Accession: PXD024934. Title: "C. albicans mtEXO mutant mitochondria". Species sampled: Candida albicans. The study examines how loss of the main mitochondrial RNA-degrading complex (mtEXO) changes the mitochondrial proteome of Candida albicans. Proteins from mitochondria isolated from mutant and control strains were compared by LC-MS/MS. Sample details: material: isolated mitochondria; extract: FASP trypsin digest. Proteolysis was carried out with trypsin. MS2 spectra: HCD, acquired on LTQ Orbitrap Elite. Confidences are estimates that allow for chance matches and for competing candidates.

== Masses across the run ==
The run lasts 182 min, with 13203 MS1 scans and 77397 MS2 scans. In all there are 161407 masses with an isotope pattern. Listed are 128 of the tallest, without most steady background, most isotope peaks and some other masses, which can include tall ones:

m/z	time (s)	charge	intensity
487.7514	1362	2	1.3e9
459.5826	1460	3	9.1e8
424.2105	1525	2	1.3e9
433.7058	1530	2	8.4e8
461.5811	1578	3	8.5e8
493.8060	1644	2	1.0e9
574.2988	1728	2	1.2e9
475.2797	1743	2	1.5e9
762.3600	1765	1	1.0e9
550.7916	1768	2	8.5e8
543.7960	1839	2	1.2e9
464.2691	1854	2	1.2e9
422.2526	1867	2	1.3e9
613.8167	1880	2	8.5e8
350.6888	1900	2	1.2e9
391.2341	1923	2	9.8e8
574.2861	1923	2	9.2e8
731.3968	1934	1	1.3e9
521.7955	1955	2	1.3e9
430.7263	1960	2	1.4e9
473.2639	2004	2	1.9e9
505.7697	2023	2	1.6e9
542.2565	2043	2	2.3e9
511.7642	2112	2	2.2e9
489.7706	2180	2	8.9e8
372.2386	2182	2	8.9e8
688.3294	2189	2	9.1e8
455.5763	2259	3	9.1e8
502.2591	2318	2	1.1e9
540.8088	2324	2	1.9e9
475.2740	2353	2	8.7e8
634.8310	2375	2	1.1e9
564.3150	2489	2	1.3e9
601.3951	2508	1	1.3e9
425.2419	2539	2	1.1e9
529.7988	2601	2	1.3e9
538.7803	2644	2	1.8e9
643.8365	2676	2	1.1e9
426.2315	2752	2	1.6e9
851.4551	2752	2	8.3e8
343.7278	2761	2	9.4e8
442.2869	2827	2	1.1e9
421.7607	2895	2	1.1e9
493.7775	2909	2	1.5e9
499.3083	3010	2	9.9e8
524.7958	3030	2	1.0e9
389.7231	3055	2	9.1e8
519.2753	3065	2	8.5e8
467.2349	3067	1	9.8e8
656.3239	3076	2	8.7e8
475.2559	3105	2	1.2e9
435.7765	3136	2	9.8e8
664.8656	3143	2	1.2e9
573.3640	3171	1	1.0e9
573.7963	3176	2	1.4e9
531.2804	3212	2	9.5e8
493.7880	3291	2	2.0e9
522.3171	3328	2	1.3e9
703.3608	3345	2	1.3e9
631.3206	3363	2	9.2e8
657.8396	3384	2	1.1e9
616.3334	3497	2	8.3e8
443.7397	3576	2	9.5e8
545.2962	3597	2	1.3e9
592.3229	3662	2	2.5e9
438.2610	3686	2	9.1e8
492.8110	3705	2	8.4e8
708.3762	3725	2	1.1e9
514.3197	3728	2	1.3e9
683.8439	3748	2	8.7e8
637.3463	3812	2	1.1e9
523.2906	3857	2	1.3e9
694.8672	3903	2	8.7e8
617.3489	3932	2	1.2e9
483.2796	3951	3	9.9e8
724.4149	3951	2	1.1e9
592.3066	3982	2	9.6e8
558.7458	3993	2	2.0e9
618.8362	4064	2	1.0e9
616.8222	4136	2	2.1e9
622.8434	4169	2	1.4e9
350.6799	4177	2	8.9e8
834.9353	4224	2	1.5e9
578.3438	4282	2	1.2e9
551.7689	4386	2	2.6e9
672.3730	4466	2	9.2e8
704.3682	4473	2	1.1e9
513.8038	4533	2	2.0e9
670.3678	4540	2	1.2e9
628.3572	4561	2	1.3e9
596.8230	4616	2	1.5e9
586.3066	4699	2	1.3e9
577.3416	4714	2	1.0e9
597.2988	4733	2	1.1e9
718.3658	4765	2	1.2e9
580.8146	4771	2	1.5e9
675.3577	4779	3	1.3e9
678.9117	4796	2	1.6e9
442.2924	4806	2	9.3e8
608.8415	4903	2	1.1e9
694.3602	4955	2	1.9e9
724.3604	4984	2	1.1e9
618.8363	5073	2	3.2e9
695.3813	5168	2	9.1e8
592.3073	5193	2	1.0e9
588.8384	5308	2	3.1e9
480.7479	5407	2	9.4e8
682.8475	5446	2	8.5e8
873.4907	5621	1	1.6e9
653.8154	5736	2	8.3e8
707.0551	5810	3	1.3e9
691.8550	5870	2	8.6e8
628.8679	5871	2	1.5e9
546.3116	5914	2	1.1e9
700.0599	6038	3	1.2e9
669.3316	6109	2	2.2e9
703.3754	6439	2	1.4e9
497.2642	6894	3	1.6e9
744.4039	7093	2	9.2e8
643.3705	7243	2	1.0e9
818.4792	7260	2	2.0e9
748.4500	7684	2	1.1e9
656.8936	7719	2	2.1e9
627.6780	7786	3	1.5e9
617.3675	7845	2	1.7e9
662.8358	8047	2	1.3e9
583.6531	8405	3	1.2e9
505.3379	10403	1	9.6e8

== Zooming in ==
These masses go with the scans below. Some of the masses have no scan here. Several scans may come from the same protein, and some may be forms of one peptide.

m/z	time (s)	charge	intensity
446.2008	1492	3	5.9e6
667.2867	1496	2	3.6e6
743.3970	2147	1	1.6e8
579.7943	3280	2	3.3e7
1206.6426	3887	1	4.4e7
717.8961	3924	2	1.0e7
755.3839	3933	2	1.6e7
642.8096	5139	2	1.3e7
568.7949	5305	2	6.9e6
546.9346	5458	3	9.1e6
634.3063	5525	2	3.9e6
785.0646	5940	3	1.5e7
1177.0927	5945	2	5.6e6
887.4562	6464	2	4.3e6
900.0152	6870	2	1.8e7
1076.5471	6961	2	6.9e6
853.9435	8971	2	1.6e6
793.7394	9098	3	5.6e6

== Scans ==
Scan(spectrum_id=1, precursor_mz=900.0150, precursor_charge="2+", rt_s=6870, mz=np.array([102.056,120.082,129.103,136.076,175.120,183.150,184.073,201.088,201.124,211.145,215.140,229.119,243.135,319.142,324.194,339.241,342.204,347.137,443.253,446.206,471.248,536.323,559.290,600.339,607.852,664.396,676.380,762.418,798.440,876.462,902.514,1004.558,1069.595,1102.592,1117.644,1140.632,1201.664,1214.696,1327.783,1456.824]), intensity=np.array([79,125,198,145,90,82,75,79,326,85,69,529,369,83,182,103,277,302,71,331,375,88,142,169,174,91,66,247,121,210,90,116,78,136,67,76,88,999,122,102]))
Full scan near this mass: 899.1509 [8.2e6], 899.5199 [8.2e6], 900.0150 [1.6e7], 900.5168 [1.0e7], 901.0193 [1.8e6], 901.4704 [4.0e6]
Peaks accounted for:
| m/z | ion |
|---|---|
| 102.056 | a(1) |
| 120.082 | immonium F |
| 175.120 | y(1) |
| 183.150 | int(LP-CO) |
| 201.124 | a(2) |
| 211.145 | int(LP) |
| 215.140 | int(IE-CO) |
| 229.119 | b(2) |
| 243.135 | int(IE) |
| 324.194 | b(3)-H2O |
| 339.241 | int(PLK) |
| 342.204 | b(3) |
| 443.253 | a(4) |
| 471.248 | b(4) |
| 536.323 | y(4) |
| 607.852 | y(10)++ |
| 664.396 | y(11)++ |
| 762.418 | y(6) |
| 876.462 | y(7) |
| 1004.558 | y(8) |
| 1117.644 | y(9) |
| 1214.696 | y(10) |
| 1327.783 | y(11) |
| 1456.824 | y(12) |
ID: EVIELPLKNPELFTR via the M+1 peak [very strong, 99%]
From: Proteasome regulatory particle base subunit (RPT4, Q5A6S2)

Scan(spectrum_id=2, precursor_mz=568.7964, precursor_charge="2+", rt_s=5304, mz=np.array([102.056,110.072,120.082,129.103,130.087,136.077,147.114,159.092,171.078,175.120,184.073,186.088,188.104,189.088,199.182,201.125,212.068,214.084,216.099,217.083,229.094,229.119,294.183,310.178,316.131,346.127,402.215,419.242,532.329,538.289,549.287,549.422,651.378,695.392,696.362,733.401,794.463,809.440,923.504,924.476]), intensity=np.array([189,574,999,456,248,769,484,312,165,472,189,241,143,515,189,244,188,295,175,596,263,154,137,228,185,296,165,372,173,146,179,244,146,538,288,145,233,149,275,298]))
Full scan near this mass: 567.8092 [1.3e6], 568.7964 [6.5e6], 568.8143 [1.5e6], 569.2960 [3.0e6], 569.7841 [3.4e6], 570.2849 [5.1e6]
Peaks accounted for:
| m/z | ion |
|---|---|
| 129.103 | y(1)-H2O |
| 130.087 | y(1)-NH3 |
| 136.077 | immonium Y |
| 147.114 | y(1) |
| 159.092 | immonium W |
| 212.068 | b(2)-NH3 |
| 229.094 | b(2) |
| 310.178 | y(2) |
| 538.289 | y(4) |
| 651.378 | y(5) |
ID: NNAWIDIYK [strong, 90%]
From: Peroxisomal membrane protein PEX25 (CAALFM_C602970CA, A0A1D8PQ11)

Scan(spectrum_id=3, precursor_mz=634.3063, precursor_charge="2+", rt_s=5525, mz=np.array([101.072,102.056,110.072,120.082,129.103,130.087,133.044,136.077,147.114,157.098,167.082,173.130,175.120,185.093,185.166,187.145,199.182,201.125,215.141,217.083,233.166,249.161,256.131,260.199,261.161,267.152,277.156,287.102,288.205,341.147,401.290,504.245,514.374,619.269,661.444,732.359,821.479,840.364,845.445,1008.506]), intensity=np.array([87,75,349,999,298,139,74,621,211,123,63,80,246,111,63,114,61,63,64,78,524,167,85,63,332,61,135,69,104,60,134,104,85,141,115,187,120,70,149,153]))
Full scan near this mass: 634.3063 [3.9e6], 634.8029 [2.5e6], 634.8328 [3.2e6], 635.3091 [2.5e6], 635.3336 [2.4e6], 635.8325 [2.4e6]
Peaks accounted for:
| m/z | ion |
|---|---|
| 120.082 | immonium F |
| 133.044 | immonium C(cam) |
| 175.120 | y(1) |
| 287.102 | b(3) |
| 288.205 | y(2) |
| 401.290 | y(3) |
| 514.374 | y(4) |
| 661.444 | y(5) |
| 821.479 | y(6) |
ID: GNDC(cam)C(cam)FIILR [very strong, 99%]
From: Phospho-2-dehydro-3-deoxyheptonate aldolase, tyrosine-inhibited (ARO4, P79023)
Likely also present: FLYLIDNNEK (2+), giving y(1) 147.114, b(2) 261.161, y(4) 504.245, y(5) 619.269, y(6) 732.359, y(7) 845.445, y(8) 1008.506

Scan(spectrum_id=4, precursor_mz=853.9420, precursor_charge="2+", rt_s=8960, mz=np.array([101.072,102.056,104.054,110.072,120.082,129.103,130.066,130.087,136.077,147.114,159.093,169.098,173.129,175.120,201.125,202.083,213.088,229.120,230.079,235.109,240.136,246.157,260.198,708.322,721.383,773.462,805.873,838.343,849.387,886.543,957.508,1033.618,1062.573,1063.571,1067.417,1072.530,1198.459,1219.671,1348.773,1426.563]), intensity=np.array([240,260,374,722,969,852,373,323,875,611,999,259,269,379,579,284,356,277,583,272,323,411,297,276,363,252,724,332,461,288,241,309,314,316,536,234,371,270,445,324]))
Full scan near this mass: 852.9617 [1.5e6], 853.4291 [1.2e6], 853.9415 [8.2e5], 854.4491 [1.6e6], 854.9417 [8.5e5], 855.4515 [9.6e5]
Peaks accounted for:
| m/z | ion |
|---|---|
| 102.056 | immonium E |
| 120.082 | immonium F |
| 175.120 | y(1) |
| 202.083 | a(2) |
| 230.079 | b(2) |
| 773.462 | y(7) |
| 886.543 | y(8) |
| 1033.618 | y(9) |
| 1348.773 | y(12) |
ID: NDEPAFFIVESGLIR [strong, 90%]
From: STAS domain-containing protein (CAALFM_CR01320CA, A0A1D8PRZ2)

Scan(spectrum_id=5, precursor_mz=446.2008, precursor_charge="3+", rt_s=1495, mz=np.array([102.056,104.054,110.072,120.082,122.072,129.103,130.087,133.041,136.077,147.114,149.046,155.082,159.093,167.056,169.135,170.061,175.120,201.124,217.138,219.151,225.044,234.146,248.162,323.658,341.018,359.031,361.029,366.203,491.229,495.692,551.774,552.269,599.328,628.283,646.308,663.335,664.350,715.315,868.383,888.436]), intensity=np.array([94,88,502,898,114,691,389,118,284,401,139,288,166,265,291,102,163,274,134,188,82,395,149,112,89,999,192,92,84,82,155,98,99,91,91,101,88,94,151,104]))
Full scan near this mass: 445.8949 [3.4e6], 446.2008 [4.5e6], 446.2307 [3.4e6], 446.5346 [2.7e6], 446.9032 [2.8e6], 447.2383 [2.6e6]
Peaks accounted for:
| m/z | ion |
|---|---|
| 104.054 | immonium M |
| 110.072 | immonium H |
| 175.120 | y(1) |
| 217.138 | a(2) |
| 491.229 | y(4) |
| 495.692 | y(8)++ |
| 628.283 | y(5) |
| 715.315 | y(6) |
ID: LMVDC(cam)SHDNSR via the M+3 peak [moderate, 75%]
From: Phospho-2-dehydro-3-deoxyheptonate aldolase, tyrosine-inhibited (ARO4, P79023), if the peptide is right

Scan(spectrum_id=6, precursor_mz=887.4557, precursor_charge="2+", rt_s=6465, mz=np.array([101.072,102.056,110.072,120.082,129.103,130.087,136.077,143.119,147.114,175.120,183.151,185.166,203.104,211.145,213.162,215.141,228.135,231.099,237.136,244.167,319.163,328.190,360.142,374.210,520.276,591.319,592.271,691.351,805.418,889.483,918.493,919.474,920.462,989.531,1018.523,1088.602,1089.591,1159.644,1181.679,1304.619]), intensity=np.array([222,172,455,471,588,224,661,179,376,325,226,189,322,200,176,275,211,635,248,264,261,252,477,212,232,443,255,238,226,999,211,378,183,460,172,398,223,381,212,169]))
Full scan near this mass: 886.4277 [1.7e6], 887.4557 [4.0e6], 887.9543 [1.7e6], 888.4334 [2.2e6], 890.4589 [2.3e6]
Peaks accounted for:
| m/z | ion |
|---|---|
| 101.072 | immonium Q |
| 129.103 | y(1)-H2O |
| 130.087 | y(1)-NH3 |
| 147.114 | y(1) |
| 228.135 | int(GGL) |
| 374.210 | y(4)-H2O |
| 520.276 | y(5) |
| 805.418 | y(8) |
| 918.493 | y(9) |
| 989.531 | y(10) |
| 1088.602 | y(11) |
| 1159.644 | y(12) |
ID: NGTDGGLAVALDAVQASSK [strong, 90%]
From: Phospho-2-dehydro-3-deoxyheptonate aldolase, tyrosine-inhibited (ARO4, P79023)

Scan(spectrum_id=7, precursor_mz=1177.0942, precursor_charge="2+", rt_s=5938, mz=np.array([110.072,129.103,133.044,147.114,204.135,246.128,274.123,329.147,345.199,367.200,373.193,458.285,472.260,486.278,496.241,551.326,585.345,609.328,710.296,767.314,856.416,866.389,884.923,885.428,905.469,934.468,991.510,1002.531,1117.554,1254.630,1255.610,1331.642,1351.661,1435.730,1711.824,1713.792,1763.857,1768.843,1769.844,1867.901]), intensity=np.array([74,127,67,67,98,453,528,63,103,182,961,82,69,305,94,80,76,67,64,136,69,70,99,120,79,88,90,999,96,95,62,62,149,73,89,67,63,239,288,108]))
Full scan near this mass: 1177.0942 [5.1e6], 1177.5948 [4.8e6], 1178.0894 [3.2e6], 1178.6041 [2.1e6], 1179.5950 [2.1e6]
Peaks accounted for:
| m/z | ion |
|---|---|
| 110.072 | immonium H |
| 129.103 | y(1)-H2O |
| 133.044 | a(1) |
| 147.114 | y(1) |
| 204.135 | y(2) |
| 246.128 | a(2) |
| 274.123 | b(2) |
| 345.199 | a(3) |
| 367.200 | y(3) |
| 373.193 | b(3) |
| 458.285 | a(4) |
| 486.278 | b(4) |
| 496.241 | y(4) |
| 585.345 | b(5) |
| 609.328 | y(5) |
| 710.296 | int(PC(cam)SIHD) |
| 856.416 | y(15)++ |
| 884.923 | y(16)++ |
| 885.428 | y(16)++ 13C |
| 905.469 | y(8) |
| 934.468 | y(17)++ |
| 1002.531 | y(9) |
| 1117.554 | y(10) |
| 1254.630 | y(11) |
| 1351.661 | b(12) |
| 1711.824 | y(15) |
| 1768.843 | y(16) |
| 1769.844 | y(16) 13C |
| 1867.901 | y(17) |
ID: C(cam)IVIVGPC(cam)SIHDPPQALEYGK [very strong, 99%]
From: Phospho-2-dehydro-3-deoxyheptonate aldolase, tyrosine-inhibited (ARO4, P79023)

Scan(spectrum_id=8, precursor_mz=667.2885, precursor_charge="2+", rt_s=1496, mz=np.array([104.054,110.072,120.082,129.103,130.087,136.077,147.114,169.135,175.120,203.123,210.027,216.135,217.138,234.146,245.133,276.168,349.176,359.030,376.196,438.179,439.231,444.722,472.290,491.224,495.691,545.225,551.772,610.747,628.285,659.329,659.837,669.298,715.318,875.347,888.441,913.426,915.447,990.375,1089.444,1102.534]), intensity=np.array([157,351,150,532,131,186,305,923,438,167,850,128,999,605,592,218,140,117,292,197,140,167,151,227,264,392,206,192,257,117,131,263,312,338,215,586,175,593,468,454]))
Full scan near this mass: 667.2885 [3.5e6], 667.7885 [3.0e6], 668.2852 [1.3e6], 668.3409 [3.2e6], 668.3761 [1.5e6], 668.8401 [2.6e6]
Peaks accounted for:
| m/z | ion |
|---|---|
| 104.054 | immonium M |
| 110.072 | immonium H |
| 175.120 | y(1) |
| 217.138 | a(2) |
| 245.133 | b(2) |
| 376.196 | y(3) |
| 438.179 | y(7)++ |
| 491.224 | y(4) |
| 495.691 | y(8)++ |
| 545.225 | y(9)++ |
| 610.747 | y(10)++ |
| 628.285 | y(5) |
| 715.318 | y(6) |
| 875.347 | y(7) |
| 990.375 | y(8) |
| 1089.444 | y(9) |
ID: LMVDC(cam)SHDNSR [very strong, 99%]
From: Phospho-2-dehydro-3-deoxyheptonate aldolase, tyrosine-inhibited (ARO4, P79023)

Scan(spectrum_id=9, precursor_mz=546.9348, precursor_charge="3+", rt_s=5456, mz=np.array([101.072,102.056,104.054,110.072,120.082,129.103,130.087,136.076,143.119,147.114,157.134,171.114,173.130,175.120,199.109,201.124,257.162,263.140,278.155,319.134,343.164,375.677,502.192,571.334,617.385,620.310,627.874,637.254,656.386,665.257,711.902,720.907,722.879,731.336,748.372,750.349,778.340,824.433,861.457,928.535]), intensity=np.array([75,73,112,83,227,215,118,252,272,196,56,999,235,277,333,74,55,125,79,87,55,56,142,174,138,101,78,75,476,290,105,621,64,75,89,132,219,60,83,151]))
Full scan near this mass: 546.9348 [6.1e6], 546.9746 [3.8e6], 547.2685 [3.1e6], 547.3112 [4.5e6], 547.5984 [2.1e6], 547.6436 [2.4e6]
Peaks accounted for:
| m/z | ion |
|---|---|
| 101.072 | immonium Q |
| 104.054 | immonium M |
| 129.103 | y(1)-H2O |
| 130.087 | y(1)-NH3 |
| 136.076 | immonium Y |
| 147.114 | y(1) |
| 278.155 | y(2) |
| 343.164 | int(NDL) |
| 502.192 | b(4) |
| 620.310 | y(5) |
| 665.257 | b(5) |
| 731.336 | y(6)-NH3 |
| 748.372 | y(6) |
| 750.349 | a(6) |
| 778.340 | b(6) |
| 861.457 | y(7) |
ID: DDRDYILQNDLMK [very strong, 99%]
From: Proteasome regulatory particle base subunit (RPT4, Q5A6S2)

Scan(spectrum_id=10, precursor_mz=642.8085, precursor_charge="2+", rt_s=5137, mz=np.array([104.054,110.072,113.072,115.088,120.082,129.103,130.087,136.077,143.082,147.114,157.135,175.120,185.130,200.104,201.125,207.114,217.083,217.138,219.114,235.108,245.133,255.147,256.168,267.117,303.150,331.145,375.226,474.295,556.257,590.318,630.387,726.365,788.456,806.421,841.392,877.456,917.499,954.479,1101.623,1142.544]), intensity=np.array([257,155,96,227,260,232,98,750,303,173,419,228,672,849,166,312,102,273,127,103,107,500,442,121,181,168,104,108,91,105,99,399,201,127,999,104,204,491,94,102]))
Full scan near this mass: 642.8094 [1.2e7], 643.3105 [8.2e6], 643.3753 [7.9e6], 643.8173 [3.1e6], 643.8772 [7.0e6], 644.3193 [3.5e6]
Peaks accounted for:
| m/z | ion |
|---|---|
| 104.054 | immonium M |
| 115.088 | a(2) |
| 136.077 | immonium Y |
| 143.082 | b(2) |
| 175.120 | y(1) |
| 200.104 | b(3) |
| 201.125 | int(LS) |
| 217.138 | int(MI-CO) |
| 245.133 | int(MI) |
| 303.150 | a(4) |
| 331.145 | b(4) |
| 556.257 | y(4) |
| 726.365 | y(6) |
| 841.392 | y(7) |
| 954.479 | y(8) |
| 1142.544 | y(10) |
ID: AAGMIN(deam)GLSMYR [very strong, 99%]
From: Peroxisomal membrane protein PEX25 (CAALFM_C602970CA, A0A1D8PQ11)

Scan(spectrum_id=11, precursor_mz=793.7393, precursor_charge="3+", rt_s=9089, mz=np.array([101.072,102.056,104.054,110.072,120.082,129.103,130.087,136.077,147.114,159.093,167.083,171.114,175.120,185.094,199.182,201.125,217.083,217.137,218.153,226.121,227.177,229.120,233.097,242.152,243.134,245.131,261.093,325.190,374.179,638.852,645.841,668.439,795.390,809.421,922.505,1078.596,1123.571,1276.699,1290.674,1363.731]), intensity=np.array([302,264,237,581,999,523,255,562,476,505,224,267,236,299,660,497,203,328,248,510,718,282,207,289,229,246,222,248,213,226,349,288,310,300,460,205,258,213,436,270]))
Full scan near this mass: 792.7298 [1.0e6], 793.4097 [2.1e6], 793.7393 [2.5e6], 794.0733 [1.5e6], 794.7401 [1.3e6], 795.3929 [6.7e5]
Peaks accounted for:
| m/z | ion |
|---|---|
| 101.072 | a(2) |
| 102.056 | immonium E |
| 104.054 | immonium M |
| 110.072 | immonium H |
| 120.082 | immonium F |
| 129.103 | y(1)-H2O |
| 130.087 | y(1)-NH3 |
| 147.114 | y(1) |
| 201.125 | y(2)-NH3 |
| 218.153 | y(2) |
| 242.152 | b(3) |
| 374.179 | int(EMI) |
| 645.841 | y(12)++ |
| 1290.674 | y(12) |
ID: AGIGSEMIEVTPFFHTMAGAIAK via the M+1 peak [weak, 60%]
From: STAS domain-containing protein (CAALFM_CR01320CA, A0A1D8PRZ2), if the peptide is right

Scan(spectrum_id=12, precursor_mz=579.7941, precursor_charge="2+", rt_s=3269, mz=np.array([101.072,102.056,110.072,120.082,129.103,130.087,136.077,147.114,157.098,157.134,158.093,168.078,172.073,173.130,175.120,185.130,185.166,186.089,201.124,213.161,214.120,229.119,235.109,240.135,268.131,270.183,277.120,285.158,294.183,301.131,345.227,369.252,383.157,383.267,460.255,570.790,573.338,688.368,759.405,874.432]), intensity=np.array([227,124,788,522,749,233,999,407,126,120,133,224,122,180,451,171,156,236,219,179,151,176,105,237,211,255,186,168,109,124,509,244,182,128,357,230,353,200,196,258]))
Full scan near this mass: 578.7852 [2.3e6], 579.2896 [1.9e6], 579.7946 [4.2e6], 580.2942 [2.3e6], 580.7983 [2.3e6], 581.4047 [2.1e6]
Peaks accounted for: -
ID: unassigned

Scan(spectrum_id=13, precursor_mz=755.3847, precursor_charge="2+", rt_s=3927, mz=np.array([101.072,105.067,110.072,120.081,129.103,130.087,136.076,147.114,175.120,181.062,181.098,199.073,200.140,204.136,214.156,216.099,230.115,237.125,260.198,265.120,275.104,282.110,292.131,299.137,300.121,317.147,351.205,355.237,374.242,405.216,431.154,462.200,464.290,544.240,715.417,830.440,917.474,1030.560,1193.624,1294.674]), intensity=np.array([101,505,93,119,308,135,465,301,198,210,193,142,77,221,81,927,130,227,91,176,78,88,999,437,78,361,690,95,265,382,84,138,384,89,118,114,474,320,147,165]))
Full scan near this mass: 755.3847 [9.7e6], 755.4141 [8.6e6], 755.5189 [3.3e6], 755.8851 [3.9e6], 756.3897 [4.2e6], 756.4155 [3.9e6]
Peaks accounted for:
| m/z | ion |
|---|---|
| 101.072 | immonium Q |
| 129.103 | y(1)-H2O |
| 130.087 | y(1)-NH3 |
| 136.076 | immonium Y |
| 147.114 | y(1) |
| 199.073 | b(2)-NH3 |
| 216.099 | b(2) |
| 230.115 | int(QT) |
| 237.125 | int(TY-CO) |
| 260.198 | y(2) |
| 265.120 | int(TY) |
| 299.137 | b(3)-H2O |
| 300.121 | b(3)-NH3 |
| 317.147 | b(3) |
| 374.242 | y(3) |
| 431.154 | int(SDNN) |
| 462.200 | b(4)-H2O |
| 715.417 | y(6) |
| 830.440 | y(7) |
| 917.474 | y(8) |
| 1030.560 | y(9) |
| 1193.624 | y(10) |
| 1294.674 | y(11) |
ID: SQTYLSDNNINIK [very strong, 99%]
From: Peroxisomal membrane protein PEX25 (CAALFM_C602970CA, A0A1D8PQ11)

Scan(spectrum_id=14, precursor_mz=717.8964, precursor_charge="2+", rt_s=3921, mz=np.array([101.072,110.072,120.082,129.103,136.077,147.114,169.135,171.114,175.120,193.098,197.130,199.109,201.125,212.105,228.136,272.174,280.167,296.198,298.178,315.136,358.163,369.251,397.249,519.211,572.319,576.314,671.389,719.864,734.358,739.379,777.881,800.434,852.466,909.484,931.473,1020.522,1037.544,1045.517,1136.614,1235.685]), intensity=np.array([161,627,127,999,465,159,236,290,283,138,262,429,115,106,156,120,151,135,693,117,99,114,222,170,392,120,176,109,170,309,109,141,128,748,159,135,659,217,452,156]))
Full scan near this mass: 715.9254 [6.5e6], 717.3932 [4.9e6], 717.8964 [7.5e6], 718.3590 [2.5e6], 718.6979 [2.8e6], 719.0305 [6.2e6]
Peaks accounted for:
| m/z | ion |
|---|---|
| 101.072 | immonium Q |
| 136.077 | immonium Y |
| 169.135 | int(PV-CO) |
| 171.114 | a(2) |
| 175.120 | y(1) |
| 197.130 | int(PV) |
| 199.109 | b(2) |
| 228.136 | int(VQ) |
| 280.167 | b(3)-H2O |
| 296.198 | int(PVV) |
| 298.178 | b(3) |
| 369.251 | a(4) |
| 397.249 | b(4) |
| 576.314 | y(6) |
| 739.379 | y(7) |
| 852.466 | y(8) |
| 909.484 | y(9) |
| 1020.522 | y(10)-NH3 |
| 1037.544 | y(10) |
| 1136.614 | y(11) |
| 1235.685 | y(12) |
ID: TPVVQGIYSGSVAR via the M+1 peak [very strong, 99%]
From: STAS domain-containing protein (CAALFM_CR01320CA, A0A1D8PRZ2)

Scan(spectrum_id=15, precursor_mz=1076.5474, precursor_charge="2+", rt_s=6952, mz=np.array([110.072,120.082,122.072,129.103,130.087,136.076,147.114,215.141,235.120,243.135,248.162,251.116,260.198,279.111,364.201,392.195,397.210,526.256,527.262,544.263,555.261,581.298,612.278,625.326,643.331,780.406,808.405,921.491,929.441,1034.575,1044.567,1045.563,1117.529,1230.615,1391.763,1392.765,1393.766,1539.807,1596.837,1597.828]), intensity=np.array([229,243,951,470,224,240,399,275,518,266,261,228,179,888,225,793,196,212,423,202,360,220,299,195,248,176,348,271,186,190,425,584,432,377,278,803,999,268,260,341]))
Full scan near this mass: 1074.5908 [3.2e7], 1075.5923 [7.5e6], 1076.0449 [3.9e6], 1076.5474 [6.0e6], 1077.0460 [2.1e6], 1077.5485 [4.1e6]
Peaks accounted for: -
ID: no reliable match

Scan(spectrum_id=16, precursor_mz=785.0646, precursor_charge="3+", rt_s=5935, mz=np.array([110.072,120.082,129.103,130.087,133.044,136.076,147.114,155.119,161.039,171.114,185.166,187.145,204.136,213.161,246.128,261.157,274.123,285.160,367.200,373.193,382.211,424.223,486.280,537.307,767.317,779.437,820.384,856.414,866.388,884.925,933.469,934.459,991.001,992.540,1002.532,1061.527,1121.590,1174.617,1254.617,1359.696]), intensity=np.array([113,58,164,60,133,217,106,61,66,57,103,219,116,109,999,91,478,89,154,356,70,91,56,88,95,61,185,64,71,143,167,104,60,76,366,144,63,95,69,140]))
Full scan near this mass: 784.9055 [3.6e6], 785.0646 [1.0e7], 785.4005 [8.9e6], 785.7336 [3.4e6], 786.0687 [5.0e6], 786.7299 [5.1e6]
Same neutral mass as scan 7, at another charge and at about the same time. Shared peaks include scan 7's y(1), y(2), y(3), y(9), y(11), y(15)++, y(16)++ and y(17)++.
Peaks accounted for:
| m/z | ion |
|---|---|
| 110.072 | immonium H |
| 129.103 | y(1)-H2O |
| 130.087 | y(1)-NH3 |
| 133.044 | a(1) |
| 136.076 | immonium Y |
| 147.114 | y(1) |
| 185.166 | int(IV-CO) |
| 204.136 | y(2) |
| 213.161 | int(IV) |
| 246.128 | a(2) |
| 274.123 | b(2) |
| 367.200 | y(3) |
| 373.193 | b(3) |
| 486.280 | b(4) |
| 856.414 | y(15)++ |
| 884.925 | y(16)++ |
| 934.459 | y(17)++ |
| 991.001 | y(18)++ |
| 1002.532 | y(9) |
| 1254.617 | y(11) |
ID: C(cam)IVIVGPC(cam)SIHDPPQALEYGK [very strong, 99%]
From: Phospho-2-dehydro-3-deoxyheptonate aldolase, tyrosine-inhibited (ARO4, P79023)
Likely also present: LGNYENVEILYNK (2+), giving b(2) 171.114, y(2) 261.157, b(3) 285.160, y(3) 424.223, y(4) 537.307, y(6) 779.437, y(8) 992.540, y(9) 1121.590

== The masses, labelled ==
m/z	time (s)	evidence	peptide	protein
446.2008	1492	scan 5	LMVDC(cam)SHDNSR via the M+3 peak (uncertain)	ARO4, if the peptide is right
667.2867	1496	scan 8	LMVDC(cam)SHDNSR	ARO4
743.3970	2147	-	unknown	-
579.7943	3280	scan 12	unknown	-
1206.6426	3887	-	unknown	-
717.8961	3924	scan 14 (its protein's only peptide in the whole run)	TPVVQGIYSGSVAR via the M+1 peak	STAS domain-containing protein (A0A1D8PRZ2) (rests on one peptide)
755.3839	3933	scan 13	SQTYLSDNNINIK	Peroxisomal membrane protein PEX25 (A0A1D8PQ11)
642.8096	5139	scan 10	AAGMIN(deam)GLSMYR	Peroxisomal membrane protein PEX25 (A0A1D8PQ11)
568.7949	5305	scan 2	NNAWIDIYK	Peroxisomal membrane protein PEX25 (A0A1D8PQ11)
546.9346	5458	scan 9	DDRDYILQNDLMK	RPT4
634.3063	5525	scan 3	GNDC(cam)C(cam)FIILR	ARO4
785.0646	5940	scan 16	C(cam)IVIVGPC(cam)SIHDPPQALEYGK	ARO4
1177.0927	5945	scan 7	C(cam)IVIVGPC(cam)SIHDPPQALEYGK	ARO4
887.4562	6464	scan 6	NGTDGGLAVALDAVQASSK	ARO4
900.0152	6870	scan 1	EVIELPLKNPELFTR via the M+1 peak	RPT4
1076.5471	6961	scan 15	unknown	-
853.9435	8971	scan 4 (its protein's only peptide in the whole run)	NDEPAFFIVESGLIR	STAS domain-containing protein (A0A1D8PRZ2) (rests on one peptide)
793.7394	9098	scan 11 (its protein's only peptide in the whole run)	AGIGSEMIEVTPFFHTMAGAIAK via the M+1 peak (uncertain)	STAS domain-containing protein (A0A1D8PRZ2), if the peptide is right (rests on one peptide)

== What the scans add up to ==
- Scans 1 and 9: 2 peptides of Proteasome regulatory particle base subunit (RPT4, Q5A6S2). These scans cover residues 186-200 and 396-408 of its 428 residues.
- Scans 2, 10 and 13: 3 peptides of Peroxisomal membrane protein PEX25 (CAALFM_C602970CA, A0A1D8PQ11). These scans cover residues 241-253, 295-306 and 474-482 of its 539 residues.
- Scans 3, 6, 7, 8 and 16: 4 peptides of Phospho-2-dehydro-3-deoxyheptonate aldolase, tyrosine-inhibited (ARO4, P79023). These scans cover residues 59-79, 193-211, 231-240 and 270-280 of its 370 residues. Scan 5 may belong here too.
- Scans 4 and 14: 2 peptides of STAS domain-containing protein (CAALFM_CR01320CA, A0A1D8PRZ2). These scans cover residues 614-627 and 891-905 of its 998 residues. Scan 11 may belong here too.